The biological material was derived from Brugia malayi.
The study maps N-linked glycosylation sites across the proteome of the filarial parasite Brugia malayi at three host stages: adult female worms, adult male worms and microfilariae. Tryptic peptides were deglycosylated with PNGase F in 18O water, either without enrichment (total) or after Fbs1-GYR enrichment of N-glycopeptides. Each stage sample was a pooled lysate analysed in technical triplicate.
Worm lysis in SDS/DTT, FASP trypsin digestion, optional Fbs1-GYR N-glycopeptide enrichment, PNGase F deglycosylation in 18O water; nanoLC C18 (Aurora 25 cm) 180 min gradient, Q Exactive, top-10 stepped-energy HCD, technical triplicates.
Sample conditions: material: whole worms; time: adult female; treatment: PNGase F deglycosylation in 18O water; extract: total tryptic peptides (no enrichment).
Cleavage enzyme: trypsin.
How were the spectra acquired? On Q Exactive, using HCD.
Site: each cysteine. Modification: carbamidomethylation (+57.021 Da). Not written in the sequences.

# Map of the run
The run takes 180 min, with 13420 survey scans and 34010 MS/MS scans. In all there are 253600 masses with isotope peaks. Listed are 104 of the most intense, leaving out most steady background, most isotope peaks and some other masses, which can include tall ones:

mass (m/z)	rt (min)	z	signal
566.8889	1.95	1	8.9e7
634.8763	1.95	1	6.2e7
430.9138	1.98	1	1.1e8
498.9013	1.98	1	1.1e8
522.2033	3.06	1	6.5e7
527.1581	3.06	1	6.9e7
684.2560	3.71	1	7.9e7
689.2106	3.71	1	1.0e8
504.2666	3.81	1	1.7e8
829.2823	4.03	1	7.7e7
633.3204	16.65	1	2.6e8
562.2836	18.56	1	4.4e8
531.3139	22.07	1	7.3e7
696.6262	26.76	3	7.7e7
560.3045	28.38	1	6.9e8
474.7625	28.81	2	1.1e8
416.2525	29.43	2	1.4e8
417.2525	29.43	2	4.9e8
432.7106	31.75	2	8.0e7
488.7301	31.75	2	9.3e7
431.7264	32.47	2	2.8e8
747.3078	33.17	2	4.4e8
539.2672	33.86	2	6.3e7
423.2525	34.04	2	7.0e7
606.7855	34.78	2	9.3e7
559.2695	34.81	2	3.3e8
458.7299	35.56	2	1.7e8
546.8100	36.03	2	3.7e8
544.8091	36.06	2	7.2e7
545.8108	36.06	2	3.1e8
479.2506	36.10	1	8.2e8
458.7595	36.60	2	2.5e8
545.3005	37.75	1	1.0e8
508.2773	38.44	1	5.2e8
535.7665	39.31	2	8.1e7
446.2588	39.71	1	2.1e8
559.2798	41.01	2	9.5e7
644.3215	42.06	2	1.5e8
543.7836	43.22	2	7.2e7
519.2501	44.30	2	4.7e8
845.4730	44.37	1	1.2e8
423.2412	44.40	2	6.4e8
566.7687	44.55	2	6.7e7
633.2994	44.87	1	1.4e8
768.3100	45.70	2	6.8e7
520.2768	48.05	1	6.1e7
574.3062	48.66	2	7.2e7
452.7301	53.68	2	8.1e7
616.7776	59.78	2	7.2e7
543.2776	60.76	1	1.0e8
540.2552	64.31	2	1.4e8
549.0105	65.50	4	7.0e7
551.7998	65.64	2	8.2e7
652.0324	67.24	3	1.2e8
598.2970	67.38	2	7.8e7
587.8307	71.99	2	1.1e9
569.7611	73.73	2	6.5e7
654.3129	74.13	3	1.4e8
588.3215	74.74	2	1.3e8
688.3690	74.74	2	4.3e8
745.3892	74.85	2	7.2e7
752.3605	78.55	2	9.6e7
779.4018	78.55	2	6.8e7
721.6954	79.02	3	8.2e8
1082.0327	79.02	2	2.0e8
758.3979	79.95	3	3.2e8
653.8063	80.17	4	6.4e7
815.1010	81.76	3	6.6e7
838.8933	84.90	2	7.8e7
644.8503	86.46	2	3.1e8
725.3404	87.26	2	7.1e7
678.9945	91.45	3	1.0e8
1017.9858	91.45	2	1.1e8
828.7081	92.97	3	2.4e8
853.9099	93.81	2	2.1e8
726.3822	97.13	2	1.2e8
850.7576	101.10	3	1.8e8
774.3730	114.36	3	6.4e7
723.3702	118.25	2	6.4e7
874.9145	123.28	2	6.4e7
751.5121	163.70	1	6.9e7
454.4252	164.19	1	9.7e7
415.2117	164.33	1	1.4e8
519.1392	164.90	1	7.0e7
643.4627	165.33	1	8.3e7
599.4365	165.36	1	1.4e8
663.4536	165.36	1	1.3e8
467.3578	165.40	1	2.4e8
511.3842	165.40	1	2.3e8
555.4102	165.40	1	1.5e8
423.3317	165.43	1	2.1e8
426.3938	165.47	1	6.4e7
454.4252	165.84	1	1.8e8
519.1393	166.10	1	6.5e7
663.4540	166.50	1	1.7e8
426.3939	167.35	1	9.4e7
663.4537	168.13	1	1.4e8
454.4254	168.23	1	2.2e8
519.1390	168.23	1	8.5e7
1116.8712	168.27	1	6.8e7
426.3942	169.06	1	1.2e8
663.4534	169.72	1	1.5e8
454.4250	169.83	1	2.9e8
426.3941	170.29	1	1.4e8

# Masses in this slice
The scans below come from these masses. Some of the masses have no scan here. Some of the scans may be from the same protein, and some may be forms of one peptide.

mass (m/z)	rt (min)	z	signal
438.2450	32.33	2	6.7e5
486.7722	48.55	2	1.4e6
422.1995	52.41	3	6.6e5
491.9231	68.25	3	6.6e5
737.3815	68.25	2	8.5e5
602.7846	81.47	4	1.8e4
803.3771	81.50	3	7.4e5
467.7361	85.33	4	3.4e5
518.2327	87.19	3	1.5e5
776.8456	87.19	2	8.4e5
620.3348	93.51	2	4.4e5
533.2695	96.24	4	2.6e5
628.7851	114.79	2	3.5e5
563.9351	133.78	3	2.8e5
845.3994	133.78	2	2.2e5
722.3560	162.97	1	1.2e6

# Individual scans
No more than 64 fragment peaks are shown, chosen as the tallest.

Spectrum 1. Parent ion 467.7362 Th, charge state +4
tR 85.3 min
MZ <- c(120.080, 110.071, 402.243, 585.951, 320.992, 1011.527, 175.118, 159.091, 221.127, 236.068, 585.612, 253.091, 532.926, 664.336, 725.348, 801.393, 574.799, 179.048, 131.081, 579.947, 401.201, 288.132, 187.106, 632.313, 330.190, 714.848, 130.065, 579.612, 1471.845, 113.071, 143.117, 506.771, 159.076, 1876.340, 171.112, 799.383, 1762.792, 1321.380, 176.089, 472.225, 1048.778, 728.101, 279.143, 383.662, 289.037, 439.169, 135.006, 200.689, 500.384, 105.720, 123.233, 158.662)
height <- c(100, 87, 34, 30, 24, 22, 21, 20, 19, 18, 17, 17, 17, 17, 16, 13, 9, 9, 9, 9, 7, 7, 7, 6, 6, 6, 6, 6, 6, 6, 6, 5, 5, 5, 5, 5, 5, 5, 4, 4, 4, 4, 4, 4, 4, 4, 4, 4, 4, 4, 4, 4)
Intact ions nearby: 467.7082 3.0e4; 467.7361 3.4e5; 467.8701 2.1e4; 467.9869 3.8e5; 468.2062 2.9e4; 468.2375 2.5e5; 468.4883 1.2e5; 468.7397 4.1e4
Candidates: {"IGTFWDHPLHFDINR": "near certain, 99%"}
Peak identities: immonium H (110.07), immonium F (120.08), internal GT-28 (131.08), a(2) (143.12), internal GT (159.08), immonium W (159.09), b(2) (171.11), y(1) (175.12), internal DH (253.09), y(6)(2+) (401.20), y(3) (402.24), internal WDH (439.17), y(12)(3+) (532.93), y(9)(2+) (574.80), y(14)(3+) (585.61), y(14)(3+) isotope (585.95), y(10)(2+) (632.31), y(5) (664.34), y(11)(2+) (725.35), y(6) (801.39), y(8) (1011.53)

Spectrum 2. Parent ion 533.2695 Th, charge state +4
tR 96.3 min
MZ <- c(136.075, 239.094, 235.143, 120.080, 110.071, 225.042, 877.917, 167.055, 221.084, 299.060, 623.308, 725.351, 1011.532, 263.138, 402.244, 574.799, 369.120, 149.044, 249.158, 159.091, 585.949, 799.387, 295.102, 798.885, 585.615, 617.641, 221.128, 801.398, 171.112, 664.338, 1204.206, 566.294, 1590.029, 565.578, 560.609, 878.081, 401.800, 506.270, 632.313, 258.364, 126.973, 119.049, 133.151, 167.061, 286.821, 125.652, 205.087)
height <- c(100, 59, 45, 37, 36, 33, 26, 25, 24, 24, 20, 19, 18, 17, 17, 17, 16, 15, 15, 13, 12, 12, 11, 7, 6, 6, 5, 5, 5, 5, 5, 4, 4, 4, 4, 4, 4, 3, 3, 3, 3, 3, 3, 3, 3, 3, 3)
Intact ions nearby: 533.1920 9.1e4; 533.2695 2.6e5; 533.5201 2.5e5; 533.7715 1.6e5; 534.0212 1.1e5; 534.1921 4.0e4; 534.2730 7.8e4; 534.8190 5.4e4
Compared with scan 1, the neutral mass is about 262.13 Da heavier. The peaks in common include scan 1's y(3), y(5), y(6), y(8), y(9)(2+), y(10)(2+), y(11)(2+) and y(14)(3+).
Candidates: {"VYIGTFWDHPLHFDINR": "near certain, 99%"}
Peak identities: immonium H (110.07), immonium F (120.08), immonium Y (136.08), immonium W (159.09), internal IG (171.11), a(2) (235.14), b(2) (263.14), y(3) (402.24), y(8)(2+) (506.27), y(9)(2+) (574.80), y(14)(3+) (585.62), y(14)(3+) isotope (585.95), y(15)(3+) (623.31), y(10)(2+) (632.31), y(5) (664.34), y(11)(2+) (725.35), y(12)(2+) (798.89), y(12)(2+) isotope (799.39), y(6) (801.40), y(14)(2+) (877.92), y(8) (1011.53)

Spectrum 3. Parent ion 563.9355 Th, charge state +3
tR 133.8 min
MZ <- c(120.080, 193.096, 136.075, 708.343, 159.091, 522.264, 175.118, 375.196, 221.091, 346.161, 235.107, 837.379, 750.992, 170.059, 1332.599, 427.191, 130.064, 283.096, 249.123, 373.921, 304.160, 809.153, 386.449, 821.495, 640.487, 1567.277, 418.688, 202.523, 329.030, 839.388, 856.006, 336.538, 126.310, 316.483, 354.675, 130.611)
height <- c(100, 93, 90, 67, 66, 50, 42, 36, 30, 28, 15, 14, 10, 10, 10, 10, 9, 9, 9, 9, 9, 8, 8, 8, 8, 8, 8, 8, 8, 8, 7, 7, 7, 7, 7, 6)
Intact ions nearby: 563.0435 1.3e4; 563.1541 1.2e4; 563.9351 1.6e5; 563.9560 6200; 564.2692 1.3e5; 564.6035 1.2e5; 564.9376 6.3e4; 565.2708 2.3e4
Candidates: {"GYDFTGVLEWFAER": "near certain, 99%"}
Peak identities: immonium F (120.08), immonium Y (136.08), immonium W (159.09), y(1) (175.12), a(2) (193.10), b(2) (221.09), internal FT (249.12), y(2) (304.16), y(5)-17(2+) (346.16), y(5)(2+) (354.68), y(3) (375.20), y(4) (522.26), y(5) (708.34), y(6) (837.38)

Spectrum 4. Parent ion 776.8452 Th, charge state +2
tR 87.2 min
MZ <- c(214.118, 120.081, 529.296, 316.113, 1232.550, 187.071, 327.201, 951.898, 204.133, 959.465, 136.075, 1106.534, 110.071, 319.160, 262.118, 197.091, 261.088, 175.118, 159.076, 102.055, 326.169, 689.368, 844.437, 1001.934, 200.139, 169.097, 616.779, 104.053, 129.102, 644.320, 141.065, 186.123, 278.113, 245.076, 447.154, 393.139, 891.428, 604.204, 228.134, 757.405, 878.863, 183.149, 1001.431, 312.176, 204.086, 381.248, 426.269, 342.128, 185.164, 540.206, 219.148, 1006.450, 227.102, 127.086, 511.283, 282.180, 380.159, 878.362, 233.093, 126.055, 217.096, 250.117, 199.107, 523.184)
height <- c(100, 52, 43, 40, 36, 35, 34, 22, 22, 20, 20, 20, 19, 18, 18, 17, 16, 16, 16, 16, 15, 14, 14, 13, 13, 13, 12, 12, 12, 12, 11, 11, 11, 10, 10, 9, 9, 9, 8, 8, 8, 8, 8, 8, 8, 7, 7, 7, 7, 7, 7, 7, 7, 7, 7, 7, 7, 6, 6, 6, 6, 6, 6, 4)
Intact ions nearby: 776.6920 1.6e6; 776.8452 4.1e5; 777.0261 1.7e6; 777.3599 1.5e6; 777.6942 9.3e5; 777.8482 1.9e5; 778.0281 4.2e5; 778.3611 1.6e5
Candidates: {"ADEMFDSLDPIDGK": "near certain, 99%"}
Peak identities: immonium E (102.06), immonium M (104.05), immonium F (120.08), y(1)-18 (129.10), a(2) (159.08), y(2)-18 (186.12), b(2) (187.07), y(2) (204.13), b(3) (316.11), y(3) (319.16), internal LDP (326.17), b(4) (447.15), y(5)-18 (511.28), internal DEMF (523.18), y(5) (529.30), y(6) (644.32), y(7) (757.41), y(8) (844.44), y(9) (959.47), y(10) (1106.53)

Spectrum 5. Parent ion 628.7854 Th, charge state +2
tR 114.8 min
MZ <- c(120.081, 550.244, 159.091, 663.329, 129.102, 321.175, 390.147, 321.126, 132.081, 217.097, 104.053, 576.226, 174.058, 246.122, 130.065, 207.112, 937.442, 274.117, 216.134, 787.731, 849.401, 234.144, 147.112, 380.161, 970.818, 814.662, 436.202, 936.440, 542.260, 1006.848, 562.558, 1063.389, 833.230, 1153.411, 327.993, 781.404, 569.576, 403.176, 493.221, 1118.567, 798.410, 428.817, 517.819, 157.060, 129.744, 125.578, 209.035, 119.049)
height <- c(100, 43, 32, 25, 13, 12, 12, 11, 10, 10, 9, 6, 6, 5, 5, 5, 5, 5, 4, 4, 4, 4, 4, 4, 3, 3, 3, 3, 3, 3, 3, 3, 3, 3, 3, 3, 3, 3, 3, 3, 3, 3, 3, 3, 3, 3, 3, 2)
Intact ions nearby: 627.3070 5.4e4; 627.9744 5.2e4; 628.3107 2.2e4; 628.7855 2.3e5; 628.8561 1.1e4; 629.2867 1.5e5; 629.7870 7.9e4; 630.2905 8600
Candidates: {"[Acetyl]-MFSWIGGDSSK": "near certain, 99%"}
Peak identities: immonium M (104.05), immonium F (120.08), y(1)-18 (129.10), y(1) (147.11), immonium W (159.09), b(1) (174.06), y(2)-18 (216.13), y(2) (234.14), internal SW-28 (246.12), internal SW (274.12), b(2) (321.13), y(3) (321.18), a(3) (380.16), b(3)-18 (390.15), y(4) (436.20), y(5) (493.22), y(10)(2+) (542.26), y(6) (550.24), b(4)-18 (576.23), y(7) (663.33), y(8) (849.40), y(9) (936.44)

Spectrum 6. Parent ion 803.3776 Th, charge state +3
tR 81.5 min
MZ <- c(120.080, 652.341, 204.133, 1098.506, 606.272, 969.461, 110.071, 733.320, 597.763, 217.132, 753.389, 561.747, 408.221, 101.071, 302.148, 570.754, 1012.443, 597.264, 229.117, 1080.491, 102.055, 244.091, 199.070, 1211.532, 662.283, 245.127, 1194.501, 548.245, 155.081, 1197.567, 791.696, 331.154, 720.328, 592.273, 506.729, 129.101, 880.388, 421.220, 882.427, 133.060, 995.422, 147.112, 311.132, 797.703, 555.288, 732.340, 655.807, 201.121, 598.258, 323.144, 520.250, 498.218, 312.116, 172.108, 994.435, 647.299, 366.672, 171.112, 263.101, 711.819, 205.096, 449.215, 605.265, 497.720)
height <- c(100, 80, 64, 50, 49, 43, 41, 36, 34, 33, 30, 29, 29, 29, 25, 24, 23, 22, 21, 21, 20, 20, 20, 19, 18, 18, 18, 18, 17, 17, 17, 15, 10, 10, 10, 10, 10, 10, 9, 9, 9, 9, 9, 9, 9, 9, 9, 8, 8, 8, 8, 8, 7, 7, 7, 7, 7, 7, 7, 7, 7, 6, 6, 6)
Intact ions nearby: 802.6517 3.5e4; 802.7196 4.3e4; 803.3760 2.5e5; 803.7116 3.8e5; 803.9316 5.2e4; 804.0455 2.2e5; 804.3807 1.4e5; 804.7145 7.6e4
Candidates: {"QAEVHGGAFDQAVESETPFGFGK": "near certain, 99%"}
Peak identities: a(1) (101.07), immonium E (102.06), immonium H (110.07), immonium F (120.08), y(1)-18 (129.10), y(1) (147.11), internal AV (171.11), a(2) (172.11), internal EV-28 (201.12), y(2) (204.13), internal FG (205.10), internal PF-28 (217.13), internal EV (229.12), internal DQ (244.09), internal PF (245.13), internal FD (263.10), internal PFG (302.15), b(3)-18 (311.13), b(3)-17 (312.12), internal HGGA (323.14), b(7)-18(2+) (331.15), b(8)-18(2+) (366.67), y(4) (408.22), b(9)(2+) (449.22), b(10)-18(2+) (497.72), b(10)(2+) (506.73), b(5)-17 (548.25), y(5) (555.29), b(11)-18(2+) (561.75), b(11)(2+) (570.75), b(12)-18(2+) (597.26), b(12)-17(2+) (597.76), b(6)-17 (605.27), b(12)(2+) (606.27), b(13)-17(2+) (647.30), y(6) (652.34), b(13)(2+) (655.81), b(7)-17 (662.28), b(14)-17(2+) (711.82), b(14)(2+) (720.33), b(8)-18 (732.34), b(8)-17 (733.32), y(7) (753.39), precursor-17(3+) (797.70), b(9)-17 (880.39), y(8) (882.43), y(9) (969.46), b(10)-18 (994.44), b(10)-17 (995.42), b(10) (1012.44), y(10)-18 (1080.49), y(10) (1098.51), b(12)-17 (1194.50), y(11) (1197.57), b(12) (1211.53)

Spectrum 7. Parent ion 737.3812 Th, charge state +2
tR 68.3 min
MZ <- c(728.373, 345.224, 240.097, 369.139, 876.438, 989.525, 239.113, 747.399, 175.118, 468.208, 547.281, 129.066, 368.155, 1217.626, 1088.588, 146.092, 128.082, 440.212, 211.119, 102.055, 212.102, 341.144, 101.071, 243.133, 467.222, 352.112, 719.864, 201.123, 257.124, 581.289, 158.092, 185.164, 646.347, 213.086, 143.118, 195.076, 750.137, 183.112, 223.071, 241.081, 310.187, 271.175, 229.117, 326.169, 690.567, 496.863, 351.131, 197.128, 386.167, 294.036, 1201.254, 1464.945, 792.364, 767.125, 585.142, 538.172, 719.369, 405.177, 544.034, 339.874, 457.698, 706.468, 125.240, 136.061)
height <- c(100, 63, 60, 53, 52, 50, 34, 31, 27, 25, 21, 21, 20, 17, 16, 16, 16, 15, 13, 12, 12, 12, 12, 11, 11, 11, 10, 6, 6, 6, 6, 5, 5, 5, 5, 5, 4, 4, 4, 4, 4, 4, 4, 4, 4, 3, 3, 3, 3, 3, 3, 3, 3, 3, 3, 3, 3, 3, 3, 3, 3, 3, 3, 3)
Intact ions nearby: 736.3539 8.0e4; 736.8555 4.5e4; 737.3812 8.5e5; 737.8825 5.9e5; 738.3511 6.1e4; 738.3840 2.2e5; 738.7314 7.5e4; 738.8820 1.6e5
Candidates: {"QQEVLETVSDGLR": "near certain, 99%"}
Peak identities: a(1) (101.07), immonium E (102.06), y(1)-17 (158.09), y(1) (175.12), internal TV-18 (183.11), internal TV (201.12), internal EV (229.12), b(2)-18 (239.11), b(2)-17 (240.10), internal LE (243.13), b(2) (257.12), y(2)-17 (271.18), y(3) (345.22), b(3)-18 (368.16), b(3)-17 (369.14), b(3) (386.17), b(4)-18 (467.22), b(4)-17 (468.21), y(5) (547.28), b(5)-17 (581.29), y(6) (646.35), precursor-18(2+) (728.37), y(7) (747.40), y(8) (876.44), y(9) (989.53), y(10) (1088.59), y(11) (1217.63)

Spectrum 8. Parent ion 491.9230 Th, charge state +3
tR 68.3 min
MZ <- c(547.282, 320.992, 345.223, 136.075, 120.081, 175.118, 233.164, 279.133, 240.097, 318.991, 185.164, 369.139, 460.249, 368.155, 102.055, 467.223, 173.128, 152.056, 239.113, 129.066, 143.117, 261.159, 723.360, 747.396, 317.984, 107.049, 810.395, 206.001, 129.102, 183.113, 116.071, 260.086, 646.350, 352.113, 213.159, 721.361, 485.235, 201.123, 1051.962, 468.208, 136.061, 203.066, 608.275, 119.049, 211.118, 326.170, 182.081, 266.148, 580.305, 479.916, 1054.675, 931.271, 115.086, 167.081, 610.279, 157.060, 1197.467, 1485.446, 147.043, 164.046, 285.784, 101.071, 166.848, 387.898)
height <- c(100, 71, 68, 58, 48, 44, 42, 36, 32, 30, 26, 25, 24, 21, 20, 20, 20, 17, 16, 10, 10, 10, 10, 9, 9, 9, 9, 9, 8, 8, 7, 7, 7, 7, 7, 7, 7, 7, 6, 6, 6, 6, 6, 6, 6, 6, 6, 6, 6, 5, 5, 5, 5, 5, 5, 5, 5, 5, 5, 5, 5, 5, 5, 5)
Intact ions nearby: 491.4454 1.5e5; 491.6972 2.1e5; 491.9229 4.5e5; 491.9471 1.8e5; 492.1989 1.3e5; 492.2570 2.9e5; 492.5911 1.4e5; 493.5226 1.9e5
Same neutral mass as scan 7, in a different charge state and at about the same time. The peaks in common include that scan's y(1), y(3), y(5), y(6) and y(7).
Candidates: {"QQEVLETVSDGLR": "near certain, 99%"}
Peak identities: a(1) (101.07), immonium E (102.06), y(1) (175.12), b(2)-18 (239.11), b(2)-17 (240.10), internal SDG (260.09), y(3) (345.22), b(3)-18 (368.16), b(3)-17 (369.14), y(4) (460.25), b(4)-18 (467.22), b(4)-17 (468.21), b(4) (485.24), y(5) (547.28), b(5)-18 (580.31), y(6) (646.35), y(7) (747.40), b(7)-18 (810.40)

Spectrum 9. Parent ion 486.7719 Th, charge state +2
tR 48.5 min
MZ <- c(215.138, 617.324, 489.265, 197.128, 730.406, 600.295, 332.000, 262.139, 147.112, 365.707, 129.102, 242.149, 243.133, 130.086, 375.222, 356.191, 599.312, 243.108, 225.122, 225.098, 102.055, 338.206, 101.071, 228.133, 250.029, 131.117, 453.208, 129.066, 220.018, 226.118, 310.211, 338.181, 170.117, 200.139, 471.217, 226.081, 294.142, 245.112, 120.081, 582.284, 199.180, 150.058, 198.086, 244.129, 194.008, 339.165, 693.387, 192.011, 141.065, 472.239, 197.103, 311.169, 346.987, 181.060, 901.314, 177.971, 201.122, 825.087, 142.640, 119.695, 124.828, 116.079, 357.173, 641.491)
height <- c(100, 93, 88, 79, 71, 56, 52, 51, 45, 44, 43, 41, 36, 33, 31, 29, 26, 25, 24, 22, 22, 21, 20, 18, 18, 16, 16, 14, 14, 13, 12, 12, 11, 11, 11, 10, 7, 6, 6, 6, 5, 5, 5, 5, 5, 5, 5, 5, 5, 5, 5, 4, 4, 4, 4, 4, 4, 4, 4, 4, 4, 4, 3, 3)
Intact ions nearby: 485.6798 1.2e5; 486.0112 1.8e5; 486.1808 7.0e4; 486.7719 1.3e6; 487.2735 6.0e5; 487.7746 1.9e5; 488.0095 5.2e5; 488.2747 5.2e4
Candidates: {"ELIQNLDK": "near certain, 99%"}
Peak identities: immonium Q (101.07), a(1) (102.06), y(1)-18 (129.10), y(1)-17 (130.09), y(1) (147.11), internal NL-28 (200.14), a(2) (215.14), b(2)-18 (225.12), internal NL (228.13), internal IQ (242.15), internal QN (243.11), b(2) (243.13), y(2)-18 (244.13), y(2)-17 (245.11), y(2) (262.14), b(3)-18 (338.21), internal IQN (356.19), y(6)(2+) (365.71), y(3) (375.22), internal QNLD (471.22), y(4)-17 (472.24), y(4) (489.27), y(5)-18 (599.31), y(5)-17 (600.30), y(5) (617.32), b(6)-18 (693.39), y(6) (730.41)

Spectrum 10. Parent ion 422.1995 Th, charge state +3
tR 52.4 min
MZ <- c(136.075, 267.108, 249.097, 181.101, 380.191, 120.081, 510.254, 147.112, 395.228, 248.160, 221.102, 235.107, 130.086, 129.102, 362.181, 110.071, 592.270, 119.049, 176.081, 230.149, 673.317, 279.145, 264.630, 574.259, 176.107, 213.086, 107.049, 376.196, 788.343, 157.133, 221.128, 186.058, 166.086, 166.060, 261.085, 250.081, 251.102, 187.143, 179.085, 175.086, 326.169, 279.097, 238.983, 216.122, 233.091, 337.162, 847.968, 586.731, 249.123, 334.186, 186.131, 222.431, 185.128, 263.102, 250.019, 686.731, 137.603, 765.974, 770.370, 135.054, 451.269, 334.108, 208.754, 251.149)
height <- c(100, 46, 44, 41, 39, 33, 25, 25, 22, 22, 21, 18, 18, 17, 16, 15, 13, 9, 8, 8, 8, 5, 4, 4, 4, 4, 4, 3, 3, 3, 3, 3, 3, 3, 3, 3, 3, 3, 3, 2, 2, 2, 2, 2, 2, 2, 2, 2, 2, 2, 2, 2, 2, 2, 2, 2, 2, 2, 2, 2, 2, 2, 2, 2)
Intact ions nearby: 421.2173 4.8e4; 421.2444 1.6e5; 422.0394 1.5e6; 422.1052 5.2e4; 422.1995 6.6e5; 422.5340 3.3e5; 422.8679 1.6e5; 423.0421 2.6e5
Candidates: {"EHLPDYDFTK": "near certain, 99%"}
Peak identities: immonium H (110.07), immonium F (120.08), y(1)-18 (129.10), y(1)-17 (130.09), immonium Y (136.08), y(1) (147.11), internal PD (213.09), internal FT-28 (221.13), y(2)-18 (230.15), internal DF-28 (235.11), y(2) (248.16), b(2)-18 (249.10), internal FT (249.12), internal DY-28 (251.10), internal HL (251.15), internal DF (263.10), b(2) (267.11), internal DY (279.10), internal LPD (326.17), y(5)(2+) (337.16), b(3)-18 (362.18), b(3) (380.19), y(3) (395.23), y(4) (510.25), b(5)-18 (574.26), b(5) (592.27), y(5) (673.32), y(6) (788.34)

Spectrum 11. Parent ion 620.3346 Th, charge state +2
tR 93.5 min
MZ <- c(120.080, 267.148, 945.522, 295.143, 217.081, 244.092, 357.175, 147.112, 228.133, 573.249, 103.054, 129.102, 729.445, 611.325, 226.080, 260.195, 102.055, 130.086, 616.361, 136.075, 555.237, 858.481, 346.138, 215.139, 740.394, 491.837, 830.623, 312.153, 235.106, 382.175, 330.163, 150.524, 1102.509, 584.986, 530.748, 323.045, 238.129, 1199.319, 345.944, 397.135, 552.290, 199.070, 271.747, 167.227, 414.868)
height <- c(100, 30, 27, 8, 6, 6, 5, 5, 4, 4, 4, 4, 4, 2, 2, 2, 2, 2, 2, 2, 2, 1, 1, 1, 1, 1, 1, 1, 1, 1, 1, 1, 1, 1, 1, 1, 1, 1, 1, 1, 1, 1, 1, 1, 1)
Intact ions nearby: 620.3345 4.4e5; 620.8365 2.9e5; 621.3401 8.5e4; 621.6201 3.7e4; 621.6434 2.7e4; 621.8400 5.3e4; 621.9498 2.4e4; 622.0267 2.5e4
Candidates: {"FFSEINEILK": "near certain, 99%"}
Peak identities: immonium E (102.06), immonium F (120.08), y(1)-18 (129.10), y(1)-17 (130.09), y(1) (147.11), internal SE-18 (199.07), internal SE (217.08), internal NE-18 (226.08), internal IN (228.13), internal FS (235.11), internal NE (244.09), y(2) (260.20), a(2) (267.15), b(2) (295.14), internal SEI-18 (312.15), internal SEI (330.16), internal EIN (357.18), b(3) (382.18), precursor-18(2+) (611.33), y(5) (616.36), y(6) (729.45), y(7) (858.48), y(8) (945.52)

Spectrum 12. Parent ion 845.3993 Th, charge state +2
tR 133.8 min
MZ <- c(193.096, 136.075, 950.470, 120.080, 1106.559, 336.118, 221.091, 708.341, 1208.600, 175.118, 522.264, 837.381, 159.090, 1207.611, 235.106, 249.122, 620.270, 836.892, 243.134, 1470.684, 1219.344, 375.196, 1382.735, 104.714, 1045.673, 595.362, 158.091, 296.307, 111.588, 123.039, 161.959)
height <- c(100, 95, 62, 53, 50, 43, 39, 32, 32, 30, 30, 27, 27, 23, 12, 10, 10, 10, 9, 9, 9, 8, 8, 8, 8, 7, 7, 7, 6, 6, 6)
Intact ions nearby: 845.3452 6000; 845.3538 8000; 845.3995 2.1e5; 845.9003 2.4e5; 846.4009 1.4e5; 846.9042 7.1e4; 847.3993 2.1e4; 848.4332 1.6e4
The same neutral mass as scan 3, at another charge and at about the same time. Shared peaks include that scan's b(2), y(1), y(3), y(4), y(5) and y(6).
Candidates: {"GYDFTGVLEWFAER": "near certain, 99%"}
Peak identities: immonium F (120.08), immonium Y (136.08), y(1)-17 (158.09), immonium W (159.09), y(1) (175.12), a(2) (193.10), b(2) (221.09), internal LE (243.13), internal FT (249.12), b(3) (336.12), y(3) (375.20), y(4) (522.26), y(5) (708.34), y(6) (837.38), y(7) (950.47), y(9) (1106.56), y(10) (1207.61)

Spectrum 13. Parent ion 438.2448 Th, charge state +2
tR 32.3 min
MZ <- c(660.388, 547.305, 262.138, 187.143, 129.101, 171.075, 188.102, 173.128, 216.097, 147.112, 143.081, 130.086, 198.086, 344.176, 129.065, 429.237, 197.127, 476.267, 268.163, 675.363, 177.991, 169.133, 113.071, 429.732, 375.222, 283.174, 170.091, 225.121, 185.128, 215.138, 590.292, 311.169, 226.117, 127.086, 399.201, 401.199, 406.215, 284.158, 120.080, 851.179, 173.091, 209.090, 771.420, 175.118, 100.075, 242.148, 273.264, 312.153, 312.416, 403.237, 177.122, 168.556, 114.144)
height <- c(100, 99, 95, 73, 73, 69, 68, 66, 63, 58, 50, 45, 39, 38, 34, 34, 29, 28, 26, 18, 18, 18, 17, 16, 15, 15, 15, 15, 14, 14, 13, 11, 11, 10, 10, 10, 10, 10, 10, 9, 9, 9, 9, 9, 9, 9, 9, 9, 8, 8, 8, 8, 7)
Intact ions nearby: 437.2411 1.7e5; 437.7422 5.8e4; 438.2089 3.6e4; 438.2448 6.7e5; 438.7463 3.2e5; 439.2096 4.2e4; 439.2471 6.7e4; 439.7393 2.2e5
Candidates: {"NTIATIDK": "near certain, 98%"}
Peak identities: y(1)-18 (129.10), y(1)-17 (130.09), y(1) (147.11), internal AT (173.09), internal IA (185.13), internal TI-28 (187.14), a(2) (188.10), internal TI-18 (197.13), b(2)-18 (198.09), internal TI (215.14), b(2) (216.10), y(2) (262.14), b(3)-18 (311.17), b(3)-17 (312.15), y(3) (375.22), internal ATID (401.20), precursor-18(2+) (429.24), precursor-17(2+) (429.73), y(4) (476.27), y(5) (547.31), y(6) (660.39)

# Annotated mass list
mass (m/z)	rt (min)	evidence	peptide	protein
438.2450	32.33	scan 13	NTIATIDK	Bma-mlt-11
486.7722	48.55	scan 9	ELIQNLDK	Bma-rme-1
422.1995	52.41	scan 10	EHLPDYDFTK	Bma-rme-1
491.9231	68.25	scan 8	QQEVLETVSDGLR	Bma-rme-1
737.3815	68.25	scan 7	QQEVLETVSDGLR	Bma-rme-1
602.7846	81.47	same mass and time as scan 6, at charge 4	QAEVHGGAFDQAVESETPFGFGK	Bma-rme-1
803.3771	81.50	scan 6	QAEVHGGAFDQAVESETPFGFGK	Bma-rme-1
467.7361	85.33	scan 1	IGTFWDHPLHFDINR	Bma-rme-1
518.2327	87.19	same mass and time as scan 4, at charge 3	ADEMFDSLDPIDGK	Bma-rme-1
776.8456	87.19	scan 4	ADEMFDSLDPIDGK	Bma-rme-1
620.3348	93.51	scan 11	FFSEINEILK	Bma-mlt-11
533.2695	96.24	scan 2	VYIGTFWDHPLHFDINR	Bma-rme-1
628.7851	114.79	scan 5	[Acetyl]-MFSWIGGDSSK	Bma-rme-1
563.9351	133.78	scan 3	GYDFTGVLEWFAER	Bma-rme-1
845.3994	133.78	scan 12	GYDFTGVLEWFAER	Bma-rme-1
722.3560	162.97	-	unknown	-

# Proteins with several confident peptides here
- Scans 1, 2, 3, 4, 5, 6, 7, 8, 9, 10 and 12: 9 peptides of BMA-RME-1, isoform a (Bma-rme-1, A0A1P6C784). These scans cover residues 1-11, 14-26, 168-181, 252-268, 330-337, 361-370, 414-436 and 458-471 of its 552 residues.
- Scans 11 and 13: 2 peptides of BMA-MLT-11, isoform d (Bma-mlt-11, A0A1I9FZI9). These scans cover residues 592-599 and 1025-1034 of its 1971 residues.